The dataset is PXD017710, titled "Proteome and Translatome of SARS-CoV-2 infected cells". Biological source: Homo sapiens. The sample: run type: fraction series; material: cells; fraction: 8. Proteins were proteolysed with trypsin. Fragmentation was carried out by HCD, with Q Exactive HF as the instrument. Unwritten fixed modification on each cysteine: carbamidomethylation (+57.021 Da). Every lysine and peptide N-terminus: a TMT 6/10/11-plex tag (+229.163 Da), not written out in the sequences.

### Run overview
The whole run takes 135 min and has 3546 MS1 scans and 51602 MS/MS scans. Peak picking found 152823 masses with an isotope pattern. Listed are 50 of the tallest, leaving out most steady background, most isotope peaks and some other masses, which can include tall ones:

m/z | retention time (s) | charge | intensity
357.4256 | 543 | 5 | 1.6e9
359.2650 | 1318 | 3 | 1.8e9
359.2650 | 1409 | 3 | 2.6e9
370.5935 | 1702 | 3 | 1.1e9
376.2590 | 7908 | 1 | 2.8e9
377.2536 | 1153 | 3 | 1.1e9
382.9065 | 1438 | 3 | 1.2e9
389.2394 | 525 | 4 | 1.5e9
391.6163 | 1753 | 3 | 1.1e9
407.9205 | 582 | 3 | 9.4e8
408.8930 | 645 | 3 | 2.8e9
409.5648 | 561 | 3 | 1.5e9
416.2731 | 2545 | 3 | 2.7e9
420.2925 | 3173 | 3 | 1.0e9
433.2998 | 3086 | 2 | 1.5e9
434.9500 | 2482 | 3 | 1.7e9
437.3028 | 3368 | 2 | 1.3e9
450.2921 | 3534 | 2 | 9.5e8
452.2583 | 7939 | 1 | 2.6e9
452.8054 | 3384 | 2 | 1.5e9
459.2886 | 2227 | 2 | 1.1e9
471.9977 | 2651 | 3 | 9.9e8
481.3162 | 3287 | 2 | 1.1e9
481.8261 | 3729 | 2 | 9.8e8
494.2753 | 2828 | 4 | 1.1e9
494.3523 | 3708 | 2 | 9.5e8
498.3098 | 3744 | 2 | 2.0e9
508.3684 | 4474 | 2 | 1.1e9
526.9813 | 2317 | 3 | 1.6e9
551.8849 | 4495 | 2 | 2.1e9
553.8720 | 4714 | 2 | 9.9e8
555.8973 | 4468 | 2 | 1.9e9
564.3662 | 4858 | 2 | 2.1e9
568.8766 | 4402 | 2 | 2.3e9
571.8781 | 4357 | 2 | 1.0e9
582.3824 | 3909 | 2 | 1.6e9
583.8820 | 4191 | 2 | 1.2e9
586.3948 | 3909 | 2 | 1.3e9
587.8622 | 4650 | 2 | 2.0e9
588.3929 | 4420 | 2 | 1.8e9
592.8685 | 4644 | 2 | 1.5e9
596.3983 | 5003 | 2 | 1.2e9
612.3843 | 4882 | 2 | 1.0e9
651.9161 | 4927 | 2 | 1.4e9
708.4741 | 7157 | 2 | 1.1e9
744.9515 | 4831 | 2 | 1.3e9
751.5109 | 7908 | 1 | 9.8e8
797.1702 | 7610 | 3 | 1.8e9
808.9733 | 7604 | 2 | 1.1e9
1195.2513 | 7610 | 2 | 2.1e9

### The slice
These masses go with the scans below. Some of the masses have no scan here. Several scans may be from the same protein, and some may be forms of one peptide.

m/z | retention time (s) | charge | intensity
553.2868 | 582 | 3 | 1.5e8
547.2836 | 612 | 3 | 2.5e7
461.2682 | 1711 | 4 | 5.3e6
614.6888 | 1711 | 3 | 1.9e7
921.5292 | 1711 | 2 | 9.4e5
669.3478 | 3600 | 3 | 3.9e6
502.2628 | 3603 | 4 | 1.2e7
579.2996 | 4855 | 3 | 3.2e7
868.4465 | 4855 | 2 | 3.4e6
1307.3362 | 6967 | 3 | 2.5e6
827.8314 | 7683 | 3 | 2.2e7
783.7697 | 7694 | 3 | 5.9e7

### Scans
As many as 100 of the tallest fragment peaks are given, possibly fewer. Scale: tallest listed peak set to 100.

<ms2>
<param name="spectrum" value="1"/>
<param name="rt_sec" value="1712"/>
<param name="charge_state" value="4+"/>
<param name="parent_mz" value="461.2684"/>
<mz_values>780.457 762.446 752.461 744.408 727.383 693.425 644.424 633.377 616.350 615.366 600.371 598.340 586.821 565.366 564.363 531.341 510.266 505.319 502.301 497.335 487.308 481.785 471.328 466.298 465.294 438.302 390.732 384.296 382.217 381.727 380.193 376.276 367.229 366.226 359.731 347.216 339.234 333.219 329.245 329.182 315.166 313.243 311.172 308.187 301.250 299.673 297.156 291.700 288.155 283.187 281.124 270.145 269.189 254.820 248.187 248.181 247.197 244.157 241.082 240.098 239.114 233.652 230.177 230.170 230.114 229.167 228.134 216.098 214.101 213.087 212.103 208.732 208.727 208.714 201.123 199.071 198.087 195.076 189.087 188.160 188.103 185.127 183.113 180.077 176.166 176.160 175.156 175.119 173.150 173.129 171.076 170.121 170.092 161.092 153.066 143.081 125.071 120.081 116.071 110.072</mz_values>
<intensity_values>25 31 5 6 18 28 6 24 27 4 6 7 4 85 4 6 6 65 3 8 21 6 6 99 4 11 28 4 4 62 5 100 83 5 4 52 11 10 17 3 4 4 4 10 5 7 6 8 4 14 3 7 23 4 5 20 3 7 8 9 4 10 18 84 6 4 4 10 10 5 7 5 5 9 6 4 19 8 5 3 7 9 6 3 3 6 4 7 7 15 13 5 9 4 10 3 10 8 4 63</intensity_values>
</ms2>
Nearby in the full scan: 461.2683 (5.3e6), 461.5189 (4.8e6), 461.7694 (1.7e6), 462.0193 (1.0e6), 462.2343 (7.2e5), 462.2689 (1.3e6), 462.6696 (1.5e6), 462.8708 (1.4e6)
Best hit: HVVQSISTQQEK (prob. 99%)
Protein: ATP synthase peripheral stalk subunit b, mitochondrial (ATP5PB, P24539)
Peaks accounted for: 376.276 (y1), 505.319 (y2), 633.377 (y3), 367.229 (b1), 466.298 (b2), 233.652 (b2 2+), 565.366 (b3), 283.187 (b3 2+), 693.425 (b4), 347.216 (b4 2+), 780.457 (b5), 390.732 (b5 2+), 487.308 (y2-H2O), 244.157 (y2-H2O 2+), 615.366 (y3-H2O), 616.350 (y3-NH3), 308.187 (y3-H2O 2+), 744.408 (y4-NH3), 762.446 (b5-H2O), 381.727 (b5-H2O 2+), 382.217 (b5-NH3 2+), 481.785 (b7-H2O 2+), 339.234 (a1), 438.302 (a2), 752.461 (a5), 161.092 (int. ST-CO), 171.076 (int. ST-H2O), 173.129 (int. SI-CO), 183.113 (int. SI-H2O), 188.103 (int. QS-CO), 189.087 (int. ST), 198.087 (int. QS-H2O), 201.123 (int. SI), 212.103 (int. TQ-H2O), 216.098 (int. QS), 228.134 (int. VQ), 230.114 (int. TQ), 270.145 (int. SIS-H2O), 288.155 (int. SIS), 297.156 (int. VQS-H2O), 311.172 (int. QSI-H2O), 315.166 (int. VQS), 329.182 (int. QSI), 110.072 (Imm-H), 230.170 (intact tag)

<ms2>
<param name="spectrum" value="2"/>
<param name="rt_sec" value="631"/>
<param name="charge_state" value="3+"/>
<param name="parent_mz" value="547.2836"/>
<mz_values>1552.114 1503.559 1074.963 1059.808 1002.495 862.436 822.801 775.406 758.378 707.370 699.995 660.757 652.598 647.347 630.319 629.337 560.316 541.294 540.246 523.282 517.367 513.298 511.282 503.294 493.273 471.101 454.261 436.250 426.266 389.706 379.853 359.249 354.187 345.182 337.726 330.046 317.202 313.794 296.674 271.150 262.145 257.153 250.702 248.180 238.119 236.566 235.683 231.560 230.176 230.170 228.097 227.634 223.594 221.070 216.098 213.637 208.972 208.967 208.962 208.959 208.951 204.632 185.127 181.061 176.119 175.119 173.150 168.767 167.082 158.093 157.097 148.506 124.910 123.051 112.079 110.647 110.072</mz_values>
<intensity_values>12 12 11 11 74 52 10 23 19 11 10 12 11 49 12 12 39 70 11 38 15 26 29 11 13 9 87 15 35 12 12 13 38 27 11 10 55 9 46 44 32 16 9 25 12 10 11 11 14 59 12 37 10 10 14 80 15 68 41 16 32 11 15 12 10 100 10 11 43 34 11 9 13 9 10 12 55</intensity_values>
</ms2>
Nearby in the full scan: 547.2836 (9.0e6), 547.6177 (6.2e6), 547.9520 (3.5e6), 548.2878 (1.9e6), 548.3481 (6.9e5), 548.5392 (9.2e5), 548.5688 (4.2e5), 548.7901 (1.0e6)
Best hit: SHSPS[-18.0106]ASQSGSQLR (prob. 90%)
Protein: LIM domain only protein 7 (LMO7, Q8WWI1)
Peaks accounted for: 175.119 (y1), 503.294 (y4), 560.316 (y5), 647.347 (y6), 775.406 (y7), 862.436 (y8), 1002.495 (y10), 317.202 (b1), 454.261 (b2), 227.634 (b2 2+), 541.294 (b3), 271.150 (b3 2+), 707.370 (b5), 354.187 (b5 2+), 389.706 (b6 2+), 158.093 (y1-NH3), 629.337 (y6-H2O), 630.319 (y6-NH3), 758.378 (y7-NH3), 436.250 (b2-H2O), 523.282 (b3-H2O), 262.145 (b3-H2O 2+), 345.182 (b5-H2O 2+), 426.266 (a2), 513.298 (a3), 167.082 (int. PS[-18.0106]), 216.098 (int. SQ), 228.097 (int. S[-18.0106]AS), 238.119 (int. PS[-18.0106]A), 110.072 (Imm-H), 230.170 (intact tag)

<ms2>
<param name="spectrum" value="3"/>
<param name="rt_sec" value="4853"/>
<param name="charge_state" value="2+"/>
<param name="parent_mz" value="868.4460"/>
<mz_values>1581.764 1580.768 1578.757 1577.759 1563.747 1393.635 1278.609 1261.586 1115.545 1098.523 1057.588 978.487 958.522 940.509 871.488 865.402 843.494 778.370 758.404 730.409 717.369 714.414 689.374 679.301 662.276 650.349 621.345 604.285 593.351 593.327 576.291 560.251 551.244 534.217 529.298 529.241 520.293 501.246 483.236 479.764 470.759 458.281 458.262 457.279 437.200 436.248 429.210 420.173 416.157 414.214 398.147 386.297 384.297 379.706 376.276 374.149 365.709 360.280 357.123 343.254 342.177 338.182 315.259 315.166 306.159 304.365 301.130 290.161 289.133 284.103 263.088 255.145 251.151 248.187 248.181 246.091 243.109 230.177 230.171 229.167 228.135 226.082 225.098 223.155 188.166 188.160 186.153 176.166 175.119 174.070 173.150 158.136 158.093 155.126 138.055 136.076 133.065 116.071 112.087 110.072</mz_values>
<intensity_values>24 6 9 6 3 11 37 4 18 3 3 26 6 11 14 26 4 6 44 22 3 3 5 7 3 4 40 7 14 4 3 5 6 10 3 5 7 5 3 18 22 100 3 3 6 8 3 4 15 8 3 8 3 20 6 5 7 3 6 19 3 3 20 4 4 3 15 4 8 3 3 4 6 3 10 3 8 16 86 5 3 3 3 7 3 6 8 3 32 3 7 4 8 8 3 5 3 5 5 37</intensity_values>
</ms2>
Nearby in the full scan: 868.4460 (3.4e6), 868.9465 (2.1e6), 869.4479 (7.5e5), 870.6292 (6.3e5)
Best hit: LDYHISVQNMMR (prob. 99%)
Protein: ATP synthase peripheral stalk subunit b, mitochondrial (ATP5PB, P24539)
Peaks accounted for: 175.119 (y1), 306.159 (y2), 437.200 (y3), 551.244 (y4), 679.301 (y5), 778.370 (y6), 865.402 (y7), 978.487 (y8), 1115.545 (y9), 1278.609 (y10), 1393.635 (y11), 343.254 (b1), 458.281 (b2), 621.345 (b3), 758.404 (b4), 871.488 (b5), 958.522 (b6), 479.764 (b6 2+), 1057.588 (b7), 529.298 (b7 2+), 593.327 (b8 2+), 650.349 (b9 2+), 158.093 (y1-NH3), 289.133 (y2-NH3), 420.173 (y3-NH3), 534.217 (y4-NH3), 662.276 (y5-NH3), 1098.523 (y9-NH3), 1261.586 (y10-NH3), 940.509 (b6-H2O), 470.759 (b6-H2O 2+), 520.293 (b7-H2O 2+), 315.259 (a1), 593.351 (a3), 730.409 (a4), 843.494 (a5), 223.155 (int. HI-CO), 228.135 (int. VQ), 243.109 (int. QN), 246.091 (int. NM), 251.151 (int. HI), 263.088 (int. MM), 301.130 (int. YH), 315.166 (int. SVQ), 338.182 (int. HIS), 342.177 (int. VQN), 374.149 (int. QNM), 414.214 (int. YHI), 416.157 (int. DYH), 429.210 (int. SVQN), 501.246 (int. YHIS), 529.241 (int. DYHI), 110.072 (Imm-H), 112.087 (Imm-R-NH3), 136.076 (Imm-Y), 230.171 (intact tag)

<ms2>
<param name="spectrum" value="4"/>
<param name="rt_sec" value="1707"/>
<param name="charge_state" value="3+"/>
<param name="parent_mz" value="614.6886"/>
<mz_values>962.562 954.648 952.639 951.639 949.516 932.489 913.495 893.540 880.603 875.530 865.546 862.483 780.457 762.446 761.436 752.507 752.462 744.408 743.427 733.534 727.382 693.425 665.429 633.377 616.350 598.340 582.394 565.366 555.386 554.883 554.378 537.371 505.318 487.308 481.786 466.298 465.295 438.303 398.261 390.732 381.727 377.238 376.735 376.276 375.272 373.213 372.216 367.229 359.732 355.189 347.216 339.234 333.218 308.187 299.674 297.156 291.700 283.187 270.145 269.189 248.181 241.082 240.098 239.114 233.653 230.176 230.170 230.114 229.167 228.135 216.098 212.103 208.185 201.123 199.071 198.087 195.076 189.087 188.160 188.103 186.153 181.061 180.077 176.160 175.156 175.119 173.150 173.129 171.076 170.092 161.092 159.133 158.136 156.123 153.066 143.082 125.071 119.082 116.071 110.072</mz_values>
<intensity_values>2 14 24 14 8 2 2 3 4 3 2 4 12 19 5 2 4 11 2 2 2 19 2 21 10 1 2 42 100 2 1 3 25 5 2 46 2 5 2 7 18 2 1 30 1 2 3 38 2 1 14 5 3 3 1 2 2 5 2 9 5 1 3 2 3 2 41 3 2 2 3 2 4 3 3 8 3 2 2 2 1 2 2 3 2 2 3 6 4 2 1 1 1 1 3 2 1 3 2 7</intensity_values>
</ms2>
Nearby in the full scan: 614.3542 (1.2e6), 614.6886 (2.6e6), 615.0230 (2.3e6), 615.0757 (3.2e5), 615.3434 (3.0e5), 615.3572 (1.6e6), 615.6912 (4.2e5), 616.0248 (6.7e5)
Same neutral mass as scan 1, at another charge and at about the same time. Recurring here: that scan's b3 2+, b4, b4 2+, b5, b5 2+, y1, y2 and y3.
Best hit: HVVQSISTQQEK (prob. 99%)
Protein: ATP synthase peripheral stalk subunit b, mitochondrial (ATP5PB, P24539)
Peaks accounted for: 376.276 (y1), 505.318 (y2), 633.377 (y3), 761.436 (y4), 862.483 (y5), 949.516 (y6), 367.229 (b1), 466.298 (b2), 233.653 (b2 2+), 565.366 (b3), 283.187 (b3 2+), 693.425 (b4), 347.216 (b4 2+), 780.457 (b5), 390.732 (b5 2+), 893.540 (b6), 487.308 (y2-H2O), 616.350 (y3-NH3), 308.187 (y3-H2O 2+), 743.427 (y4-H2O), 744.408 (y4-NH3), 372.216 (y4-H2O 2+), 932.489 (y6-NH3), 762.446 (b5-H2O), 381.727 (b5-H2O 2+), 875.530 (b6-H2O), 962.562 (b7-H2O), 481.786 (b7-H2O 2+), 339.234 (a1), 438.303 (a2), 537.371 (a3), 665.429 (a4), 752.462 (a5), 865.546 (a6), 161.092 (int. ST-CO), 171.076 (int. ST-H2O), 173.129 (int. SI-CO), 188.103 (int. QS-CO), 189.087 (int. ST), 198.087 (int. QS-H2O), 201.123 (int. SI), 212.103 (int. TQ-H2O), 216.098 (int. QS), 228.135 (int. VQ), 230.114 (int. TQ), 110.072 (Imm-H), 230.170 (intact tag)

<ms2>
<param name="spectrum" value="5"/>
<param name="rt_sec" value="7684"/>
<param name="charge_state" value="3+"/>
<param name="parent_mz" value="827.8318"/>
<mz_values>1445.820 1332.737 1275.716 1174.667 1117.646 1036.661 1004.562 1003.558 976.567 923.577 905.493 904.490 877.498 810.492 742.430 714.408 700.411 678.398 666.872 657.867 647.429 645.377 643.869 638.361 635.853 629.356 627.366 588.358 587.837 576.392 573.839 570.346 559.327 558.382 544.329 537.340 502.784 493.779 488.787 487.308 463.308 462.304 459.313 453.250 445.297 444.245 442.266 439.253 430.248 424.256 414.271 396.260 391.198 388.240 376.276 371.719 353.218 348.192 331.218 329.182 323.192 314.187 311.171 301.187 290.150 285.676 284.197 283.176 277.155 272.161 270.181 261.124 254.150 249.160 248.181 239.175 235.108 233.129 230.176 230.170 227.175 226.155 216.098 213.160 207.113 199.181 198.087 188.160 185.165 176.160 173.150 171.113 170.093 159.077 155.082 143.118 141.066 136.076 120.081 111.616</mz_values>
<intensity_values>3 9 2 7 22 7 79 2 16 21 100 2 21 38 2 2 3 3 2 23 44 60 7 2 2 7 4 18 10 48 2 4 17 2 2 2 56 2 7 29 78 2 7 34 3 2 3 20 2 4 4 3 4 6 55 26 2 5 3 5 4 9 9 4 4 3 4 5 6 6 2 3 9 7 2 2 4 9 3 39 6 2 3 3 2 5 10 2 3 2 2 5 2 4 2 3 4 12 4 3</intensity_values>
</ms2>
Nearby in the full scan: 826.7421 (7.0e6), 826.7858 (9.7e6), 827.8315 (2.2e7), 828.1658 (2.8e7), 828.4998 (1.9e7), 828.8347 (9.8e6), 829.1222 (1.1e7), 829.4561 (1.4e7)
Best hit: TGVTGPYVLGTGLILYALSK (prob. 99%)
Protein: ATP synthase peripheral stalk subunit b, mitochondrial (ATP5PB, P24539)
Peaks accounted for: 376.276 (y1), 463.308 (y2), 576.392 (y3), 647.429 (y4), 810.492 (y5), 923.577 (y6), 1036.661 (y7), 331.218 (b1), 388.240 (b2), 487.308 (b3), 588.358 (b4), 645.377 (b5), 742.430 (b6), 905.493 (b7), 1004.562 (b8), 1117.646 (b9), 1174.667 (b10), 1275.716 (b11), 1332.737 (b12), 1445.820 (b13), 445.297 (y2-H2O), 558.382 (y3-H2O), 570.346 (b4-H2O), 627.366 (b5-H2O), 459.313 (a3), 877.498 (a7), 976.567 (a8), 141.066 (int. TG-H2O), 143.118 (int. LG-CO), 155.082 (int. GP), 159.077 (int. TG), 171.113 (int. LG), 185.165 (int. VL-CO), 198.087 (int. GTG-H2O), 199.181 (int. LI-CO), 207.113 (int. YA-CO), 213.160 (int. VL), 216.098 (int. GTG), 227.175 (int. LI), 233.129 (int. PY-CO), 235.108 (int. YA), 249.160 (int. LY-CO), 254.150 (int. LGT-H2O), 261.124 (int. PY), 270.181 (int. VLG), 272.161 (int. LGT), 277.155 (int. LY), 284.197 (int. GLI), 329.182 (int. LGTG), 348.192 (int. LYA), 136.076 (Imm-Y), 230.170 (intact tag)

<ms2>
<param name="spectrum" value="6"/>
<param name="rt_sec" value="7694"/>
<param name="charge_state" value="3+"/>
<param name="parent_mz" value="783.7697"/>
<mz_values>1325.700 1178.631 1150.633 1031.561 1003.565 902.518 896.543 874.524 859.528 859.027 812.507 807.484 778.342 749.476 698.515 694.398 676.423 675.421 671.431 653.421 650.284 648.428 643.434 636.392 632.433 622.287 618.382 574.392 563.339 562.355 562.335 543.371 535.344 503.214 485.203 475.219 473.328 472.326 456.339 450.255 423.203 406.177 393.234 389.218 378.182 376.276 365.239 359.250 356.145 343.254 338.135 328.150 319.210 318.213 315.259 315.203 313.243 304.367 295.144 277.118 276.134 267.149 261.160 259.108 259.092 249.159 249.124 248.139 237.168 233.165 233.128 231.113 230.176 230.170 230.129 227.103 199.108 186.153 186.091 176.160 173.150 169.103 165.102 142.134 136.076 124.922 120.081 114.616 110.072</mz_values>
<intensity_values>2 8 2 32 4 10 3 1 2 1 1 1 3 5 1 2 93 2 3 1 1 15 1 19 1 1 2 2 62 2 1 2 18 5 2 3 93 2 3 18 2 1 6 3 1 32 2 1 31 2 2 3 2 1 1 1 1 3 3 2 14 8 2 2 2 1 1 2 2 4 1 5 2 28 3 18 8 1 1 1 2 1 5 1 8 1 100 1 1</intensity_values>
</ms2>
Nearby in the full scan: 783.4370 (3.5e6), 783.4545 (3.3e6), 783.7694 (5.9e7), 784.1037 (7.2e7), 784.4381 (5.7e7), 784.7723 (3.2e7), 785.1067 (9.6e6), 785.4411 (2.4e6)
Best hit: YGLIPEEFFQFLYPK (prob. 99%)
Protein: ATP synthase peripheral stalk subunit b, mitochondrial (ATP5PB, P24539)
Peaks accounted for: 376.276 (y1), 473.328 (y2), 237.168 (y2 2+), 636.392 (y3), 749.476 (y4), 896.543 (y5), 393.234 (b1), 450.255 (b2), 563.339 (b3), 676.423 (b4), 902.518 (b6), 1031.561 (b7), 1178.631 (b8), 1325.700 (b9), 359.250 (y1-NH3), 618.382 (y3-H2O), 365.239 (a1), 535.344 (a3), 648.428 (a4), 874.524 (a6), 1003.565 (a7), 1150.633 (a8), 199.108 (int. PE-CO), 227.103 (int. PE), 233.165 (int. FL-CO), 248.139 (int. FQ-CO), 249.124 (int. EF-CO), 259.092 (int. EE), 259.108 (int. EF-H2O), 261.160 (int. FL), 267.149 (int. FF-CO), 276.134 (int. FQ), 277.118 (int. EF), 295.144 (int. FF), 338.135 (int. PEE-H2O), 356.145 (int. PEE), 389.218 (int. QFL), 423.203 (int. FFQ), 503.214 (int. PEEF), 650.284 (int. PEEFF), 778.342 (int. PEEFFQ), 120.081 (Imm-F), 136.076 (Imm-Y), 230.170 (intact tag)

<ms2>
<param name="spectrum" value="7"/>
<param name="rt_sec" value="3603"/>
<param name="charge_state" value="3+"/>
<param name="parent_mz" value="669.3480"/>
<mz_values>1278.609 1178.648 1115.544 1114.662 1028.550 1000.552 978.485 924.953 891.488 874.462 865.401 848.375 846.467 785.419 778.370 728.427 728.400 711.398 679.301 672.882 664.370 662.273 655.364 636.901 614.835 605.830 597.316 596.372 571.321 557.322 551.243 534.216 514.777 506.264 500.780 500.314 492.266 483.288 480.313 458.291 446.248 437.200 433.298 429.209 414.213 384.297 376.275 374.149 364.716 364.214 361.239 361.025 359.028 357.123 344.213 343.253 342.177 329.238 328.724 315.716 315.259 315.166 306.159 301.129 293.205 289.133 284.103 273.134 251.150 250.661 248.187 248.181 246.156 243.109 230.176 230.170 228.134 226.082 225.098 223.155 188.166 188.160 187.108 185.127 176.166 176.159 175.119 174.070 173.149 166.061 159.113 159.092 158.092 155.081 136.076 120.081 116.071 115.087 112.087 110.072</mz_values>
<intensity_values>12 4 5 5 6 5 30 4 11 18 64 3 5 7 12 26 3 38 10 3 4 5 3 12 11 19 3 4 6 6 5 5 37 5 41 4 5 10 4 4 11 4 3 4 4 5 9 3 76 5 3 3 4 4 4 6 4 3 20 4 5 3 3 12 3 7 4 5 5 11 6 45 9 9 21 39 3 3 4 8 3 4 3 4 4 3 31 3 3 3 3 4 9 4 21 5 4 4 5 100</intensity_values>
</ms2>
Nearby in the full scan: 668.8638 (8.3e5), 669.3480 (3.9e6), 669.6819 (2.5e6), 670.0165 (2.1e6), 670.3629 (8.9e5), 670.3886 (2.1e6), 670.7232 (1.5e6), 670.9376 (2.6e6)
Compared with scan 3, the neutral mass is about 270.14 Da heavier. The peaks in common include that scan's y3, y4, y5, y6, y7, y8, y9 and y10. Moved by the same mass, divided by the ion's charge: scan 3's b2 to 728.427 (b4 here), b3 to 891.488 (b5 here), b4 to 1028.550 (b6 here), b6 2+ to 614.835 (b8 2+ here), b7 2+ to 664.370 (b9 2+ here).
Best hit: NRLDYHISVQNMMR (prob. 99%)
Protein: ATP synthase peripheral stalk subunit b, mitochondrial (ATP5PB, P24539)
Peaks accounted for: 175.119 (y1), 306.159 (y2), 437.200 (y3), 551.243 (y4), 679.301 (y5), 778.370 (y6), 865.401 (y7), 978.485 (y8), 1115.544 (y9), 1278.609 (y10), 344.213 (b1), 500.314 (b2), 250.661 (b2 2+), 728.427 (b4), 364.716 (b4 2+), 891.488 (b5), 446.248 (b5 2+), 1028.550 (b6), 514.777 (b6 2+), 571.321 (b7 2+), 614.835 (b8 2+), 664.370 (b9 2+), 728.400 (b10 2+), 785.419 (b11 2+), 158.092 (y1-NH3), 289.133 (y2-NH3), 534.216 (y4-NH3), 662.273 (y5-NH3), 848.375 (y7-NH3), 483.288 (b2-NH3), 596.372 (b3-NH3), 711.398 (b4-NH3), 874.462 (b5-NH3), 506.264 (b6-NH3 2+), 605.830 (b8-H2O 2+), 655.364 (b9-H2O 2+), 1000.552 (a6), 159.113 (int. SV-CO), 187.108 (int. SV), 223.155 (int. HI-CO), 228.134 (int. VQ), 243.109 (int. QN), 251.150 (int. HI), 273.134 (int. YH-CO), 301.129 (int. YH), 315.166 (int. SVQ), 342.177 (int. VQN), 374.149 (int. QNM), 414.213 (int. YHI), 429.209 (int. SVQN), 110.072 (Imm-H), 112.087 (Imm-R-NH3), 136.076 (Imm-Y), 230.170 (intact tag)

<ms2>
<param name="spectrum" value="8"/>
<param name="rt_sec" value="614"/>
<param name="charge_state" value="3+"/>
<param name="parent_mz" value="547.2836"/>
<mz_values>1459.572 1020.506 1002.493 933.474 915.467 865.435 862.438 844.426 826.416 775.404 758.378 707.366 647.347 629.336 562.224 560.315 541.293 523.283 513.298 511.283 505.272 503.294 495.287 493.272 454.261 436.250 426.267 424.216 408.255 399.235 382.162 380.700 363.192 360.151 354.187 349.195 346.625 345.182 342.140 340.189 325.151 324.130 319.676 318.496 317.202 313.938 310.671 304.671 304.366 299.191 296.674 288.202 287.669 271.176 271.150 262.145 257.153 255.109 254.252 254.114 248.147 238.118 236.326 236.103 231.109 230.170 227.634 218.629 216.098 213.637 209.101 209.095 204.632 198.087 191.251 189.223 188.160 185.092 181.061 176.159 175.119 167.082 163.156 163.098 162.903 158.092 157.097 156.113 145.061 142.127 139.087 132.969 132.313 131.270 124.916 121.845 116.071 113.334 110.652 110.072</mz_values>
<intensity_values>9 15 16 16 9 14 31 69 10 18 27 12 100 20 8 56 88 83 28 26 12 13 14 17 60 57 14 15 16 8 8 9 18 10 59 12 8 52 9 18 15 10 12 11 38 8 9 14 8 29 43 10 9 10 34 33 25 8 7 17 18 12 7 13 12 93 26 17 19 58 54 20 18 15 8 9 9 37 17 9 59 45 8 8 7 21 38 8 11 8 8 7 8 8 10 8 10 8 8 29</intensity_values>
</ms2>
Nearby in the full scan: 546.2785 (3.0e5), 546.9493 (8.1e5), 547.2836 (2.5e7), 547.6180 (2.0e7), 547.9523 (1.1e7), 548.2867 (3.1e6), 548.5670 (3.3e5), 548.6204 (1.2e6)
Best hit: SHSPSAS[-18.0106]QSGSQLR (prob. 35%); or SHS[-18.0106]PSASQSGSQLR (prob. 30%); or SHSPS[-18.0106]ASQSGSQLR (prob. 20%)
Same sequence; the site is what is uncertain.
Protein: LIM domain only protein 7 (LMO7, Q8WWI1)
Fragments explained for the leading candidate: 175.119 (y1), 288.202 (y2), 503.294 (y4), 560.315 (y5), 647.347 (y6), 775.404 (y7), 844.426 (y8), 915.467 (y9), 1002.493 (y10), 317.202 (b1), 454.261 (b2), 227.634 (b2 2+), 541.293 (b3), 271.150 (b3 2+), 319.676 (b4 2+), 363.192 (b5 2+), 865.435 (b7), 158.092 (y1-NH3), 271.176 (y2-NH3), 399.235 (y3-NH3), 629.336 (y6-H2O), 758.378 (y7-NH3), 826.416 (y8-H2O), 436.250 (b2-H2O), 218.629 (b2-H2O 2+), 523.283 (b3-H2O), 262.145 (b3-H2O 2+), 310.671 (b4-H2O 2+), 707.366 (b5-H2O), 354.187 (b5-H2O 2+), 424.216 (b7-H2O 2+), 426.267 (a2), 513.298 (a3), 145.061 (int. SG), 157.097 (int. SP-CO), 167.082 (int. SP-H2O), 185.092 (int. SP), 198.087 (int. S[-18.0106]Q), 216.098 (int. QS), 325.151 (int. PSAS[-18.0106]), 342.140 (int. S[-18.0106]QSG), 360.151 (int. QSGS), 110.072 (Imm-H), 230.170 (intact tag)

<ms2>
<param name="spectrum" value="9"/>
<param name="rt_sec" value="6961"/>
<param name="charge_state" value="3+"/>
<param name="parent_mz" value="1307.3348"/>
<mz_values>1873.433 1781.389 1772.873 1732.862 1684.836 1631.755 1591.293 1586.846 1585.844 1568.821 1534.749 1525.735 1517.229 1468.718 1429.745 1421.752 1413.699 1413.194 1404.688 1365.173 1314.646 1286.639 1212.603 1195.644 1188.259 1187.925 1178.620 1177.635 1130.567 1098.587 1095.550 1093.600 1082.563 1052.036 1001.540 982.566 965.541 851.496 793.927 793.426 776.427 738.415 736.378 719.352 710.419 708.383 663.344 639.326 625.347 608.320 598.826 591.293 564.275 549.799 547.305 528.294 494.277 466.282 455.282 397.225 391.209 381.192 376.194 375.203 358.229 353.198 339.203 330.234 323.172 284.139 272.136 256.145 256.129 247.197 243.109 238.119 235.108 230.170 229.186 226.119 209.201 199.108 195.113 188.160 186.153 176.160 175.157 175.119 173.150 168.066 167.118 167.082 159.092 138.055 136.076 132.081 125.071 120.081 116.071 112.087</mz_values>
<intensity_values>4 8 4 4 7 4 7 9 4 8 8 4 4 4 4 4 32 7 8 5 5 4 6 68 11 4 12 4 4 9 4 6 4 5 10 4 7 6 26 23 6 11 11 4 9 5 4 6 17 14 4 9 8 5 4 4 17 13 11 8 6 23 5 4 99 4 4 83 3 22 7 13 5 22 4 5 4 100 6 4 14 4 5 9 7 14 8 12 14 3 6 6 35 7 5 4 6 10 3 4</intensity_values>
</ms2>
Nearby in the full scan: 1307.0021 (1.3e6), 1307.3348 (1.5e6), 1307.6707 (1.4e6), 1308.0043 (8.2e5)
Best hit: QPPWLNQPTGFYASSSVQDFSRPPPQLVSTSNR with an M+2 precursor (prob. 85%); or QPPWLNQPTGFYASSSVQ[+0.9840]DFSRPPPQLVSTSNR with an M+1 precursor (prob. 15%)
The extra dalton could be deamidation or an isotope peak.
Protein: LIM domain only protein 7 (LMO7, Q8WWI1)
Fragments explained for the leading candidate: 175.119 (y1), 376.194 (y3), 564.275 (y5), 663.344 (y6), 776.427 (y7), 1001.540 (y9), 1098.587 (y10), 549.799 (y10 2+), 1195.644 (y11), 1585.844 (y14), 793.426 (y14 2+), 1130.567 (y21 2+), 1413.194 (y26 2+), 358.229 (b1), 455.282 (b2), 738.415 (b4), 851.496 (b5), 965.541 (b6), 1093.600 (b7), 272.136 (y2-NH3), 323.172 (y6-H2O 2+), 1177.635 (y11-H2O), 1178.620 (y11-NH3), 1421.752 (y13-NH3), 1568.821 (y14-NH3), 1404.688 (y26-NH3 2+), 1468.718 (y27-NH3 2+), 1525.735 (y28-NH3 2+), 330.234 (a1), 710.419 (a4), 167.118 (int. PP-CO), 195.113 (int. PP), 199.108 (int. PT), 226.119 (int. QP), 235.108 (int. YA), 238.119 (int. PTG-H2O), 243.109 (int. NQ), 256.129 (int. PTG), 256.145 (int. PW-CO), 284.139 (int. PW), 339.203 (int. PQL), 381.192 (int. PPW), 391.209 (int. FSR), 397.225 (int. PWL), 494.277 (int. PPWL), 608.320 (int. PPWLN), 639.326 (int. PWLNQ), 736.378 (int. PPWLNQ), 112.087 (Imm-R-NH3), 120.081 (Imm-F), 136.076 (Imm-Y), 159.092 (Imm-W), 230.170 (intact tag), 793.927 (y14 2+ 13C), 1413.699 (y26 2+ 13C), 1586.846 (y14 13C)

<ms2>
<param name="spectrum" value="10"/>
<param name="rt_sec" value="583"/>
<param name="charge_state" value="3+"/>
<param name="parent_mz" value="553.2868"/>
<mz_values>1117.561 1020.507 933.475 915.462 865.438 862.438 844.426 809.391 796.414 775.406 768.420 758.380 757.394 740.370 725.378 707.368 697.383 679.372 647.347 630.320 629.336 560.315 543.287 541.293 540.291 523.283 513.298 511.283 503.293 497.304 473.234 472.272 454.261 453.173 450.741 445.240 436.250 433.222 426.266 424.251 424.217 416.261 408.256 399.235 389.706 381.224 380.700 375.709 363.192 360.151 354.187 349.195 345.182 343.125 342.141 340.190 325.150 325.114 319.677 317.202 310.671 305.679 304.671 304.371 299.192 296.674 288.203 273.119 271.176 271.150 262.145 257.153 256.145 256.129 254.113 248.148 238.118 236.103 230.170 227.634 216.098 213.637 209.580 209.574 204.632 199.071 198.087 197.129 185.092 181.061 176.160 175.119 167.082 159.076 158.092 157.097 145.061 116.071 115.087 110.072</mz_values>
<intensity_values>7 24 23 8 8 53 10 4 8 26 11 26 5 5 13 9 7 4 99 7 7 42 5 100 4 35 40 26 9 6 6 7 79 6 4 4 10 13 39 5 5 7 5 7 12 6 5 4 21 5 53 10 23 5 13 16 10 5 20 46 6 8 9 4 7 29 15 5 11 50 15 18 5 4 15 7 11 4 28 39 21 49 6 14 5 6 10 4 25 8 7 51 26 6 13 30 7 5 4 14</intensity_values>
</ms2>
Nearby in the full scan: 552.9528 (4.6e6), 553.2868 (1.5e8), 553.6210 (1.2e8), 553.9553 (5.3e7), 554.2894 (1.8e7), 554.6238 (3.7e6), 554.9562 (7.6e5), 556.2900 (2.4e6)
Compared with scan 2, the neutral mass is about 18.01 Da heavier. Recurring here: scan 2's b3, b3 2+, y1, y4, y5, y6, y7 and y8. Shifted by that mass, divided by the ion's charge: scan 2's b5 to 725.378, b5 2+ to 363.192, y10 to 1020.507.
Best hit: SHSPSASQSGSQLR (prob. 99%)
Protein: LIM domain only protein 7 (LMO7, Q8WWI1)
Peaks accounted for: 175.119 (y1), 288.203 (y2), 416.261 (y3), 503.293 (y4), 560.315 (y5), 647.347 (y6), 775.406 (y7), 862.438 (y8), 933.475 (y9), 1020.507 (y10), 1117.561 (y11), 317.202 (b1), 454.261 (b2), 227.634 (b2 2+), 541.293 (b3), 271.150 (b3 2+), 319.677 (b4 2+), 725.378 (b5), 363.192 (b5 2+), 796.414 (b6), 158.092 (y1-NH3), 271.176 (y2-NH3), 399.235 (y3-NH3), 543.287 (y5-NH3), 629.336 (y6-H2O), 630.320 (y6-NH3), 757.394 (y7-H2O), 758.380 (y7-NH3), 844.426 (y8-H2O), 915.462 (y9-H2O), 436.250 (b2-H2O), 523.283 (b3-H2O), 262.145 (b3-H2O 2+), 310.671 (b4-H2O 2+), 707.368 (b5-H2O), 354.187 (b5-H2O 2+), 389.706 (b6-H2O 2+), 865.438 (b7-H2O), 433.222 (b7-H2O 2+), 426.266 (a2), 513.298 (a3), 697.383 (a5), 768.420 (a6), 145.061 (int. SG), 157.097 (int. SP-CO), 159.076 (int. SA), 167.082 (int. SP-H2O), 185.092 (int. SP), 198.087 (int. SQ-H2O), 216.098 (int. SQ), 238.118 (int. PSA-H2O), 256.129 (int. PSA), 273.119 (int. QSG), 360.151 (int. SQSG), 110.072 (Imm-H), 230.170 (intact tag)

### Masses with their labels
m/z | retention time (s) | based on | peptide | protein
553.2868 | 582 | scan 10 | SHSPSASQSGSQLR | LMO7
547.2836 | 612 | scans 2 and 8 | SHSPS[-18.0106]ASQSGSQLR | LMO7
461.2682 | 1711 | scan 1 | HVVQSISTQQEK | ATP5PB
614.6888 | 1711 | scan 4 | HVVQSISTQQEK | ATP5PB
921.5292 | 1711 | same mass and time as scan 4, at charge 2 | HVVQSISTQQEK | ATP5PB
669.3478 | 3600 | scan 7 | NRLDYHISVQNMMR | ATP5PB
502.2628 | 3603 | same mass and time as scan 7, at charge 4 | NRLDYHISVQNMMR | ATP5PB
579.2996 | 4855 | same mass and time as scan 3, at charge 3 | LDYHISVQNMMR | ATP5PB
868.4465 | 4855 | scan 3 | LDYHISVQNMMR | ATP5PB
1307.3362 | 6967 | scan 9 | QPPWLNQPTGFYASSSVQDFSRPPPQLVSTSNR with an M+2 precursor | LMO7
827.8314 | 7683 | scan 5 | TGVTGPYVLGTGLILYALSK | ATP5PB
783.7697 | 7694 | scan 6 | YGLIPEEFFQFLYPK | ATP5PB

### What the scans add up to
- Scans 1, 3, 4, 5, 6 and 7: 5 peptides of ATP synthase peripheral stalk subunit b, mitochondrial (ATP5PB, P24539). These scans cover residues 56-90, 195-208 and 222-233 of its 256 residues.
- Scans 2, 8, 9 and 10: 2 peptides of LIM domain only protein 7 (LMO7, Q8WWI1). These scans cover residues 1524-1556 and 1591-1604 of its 1683 residues.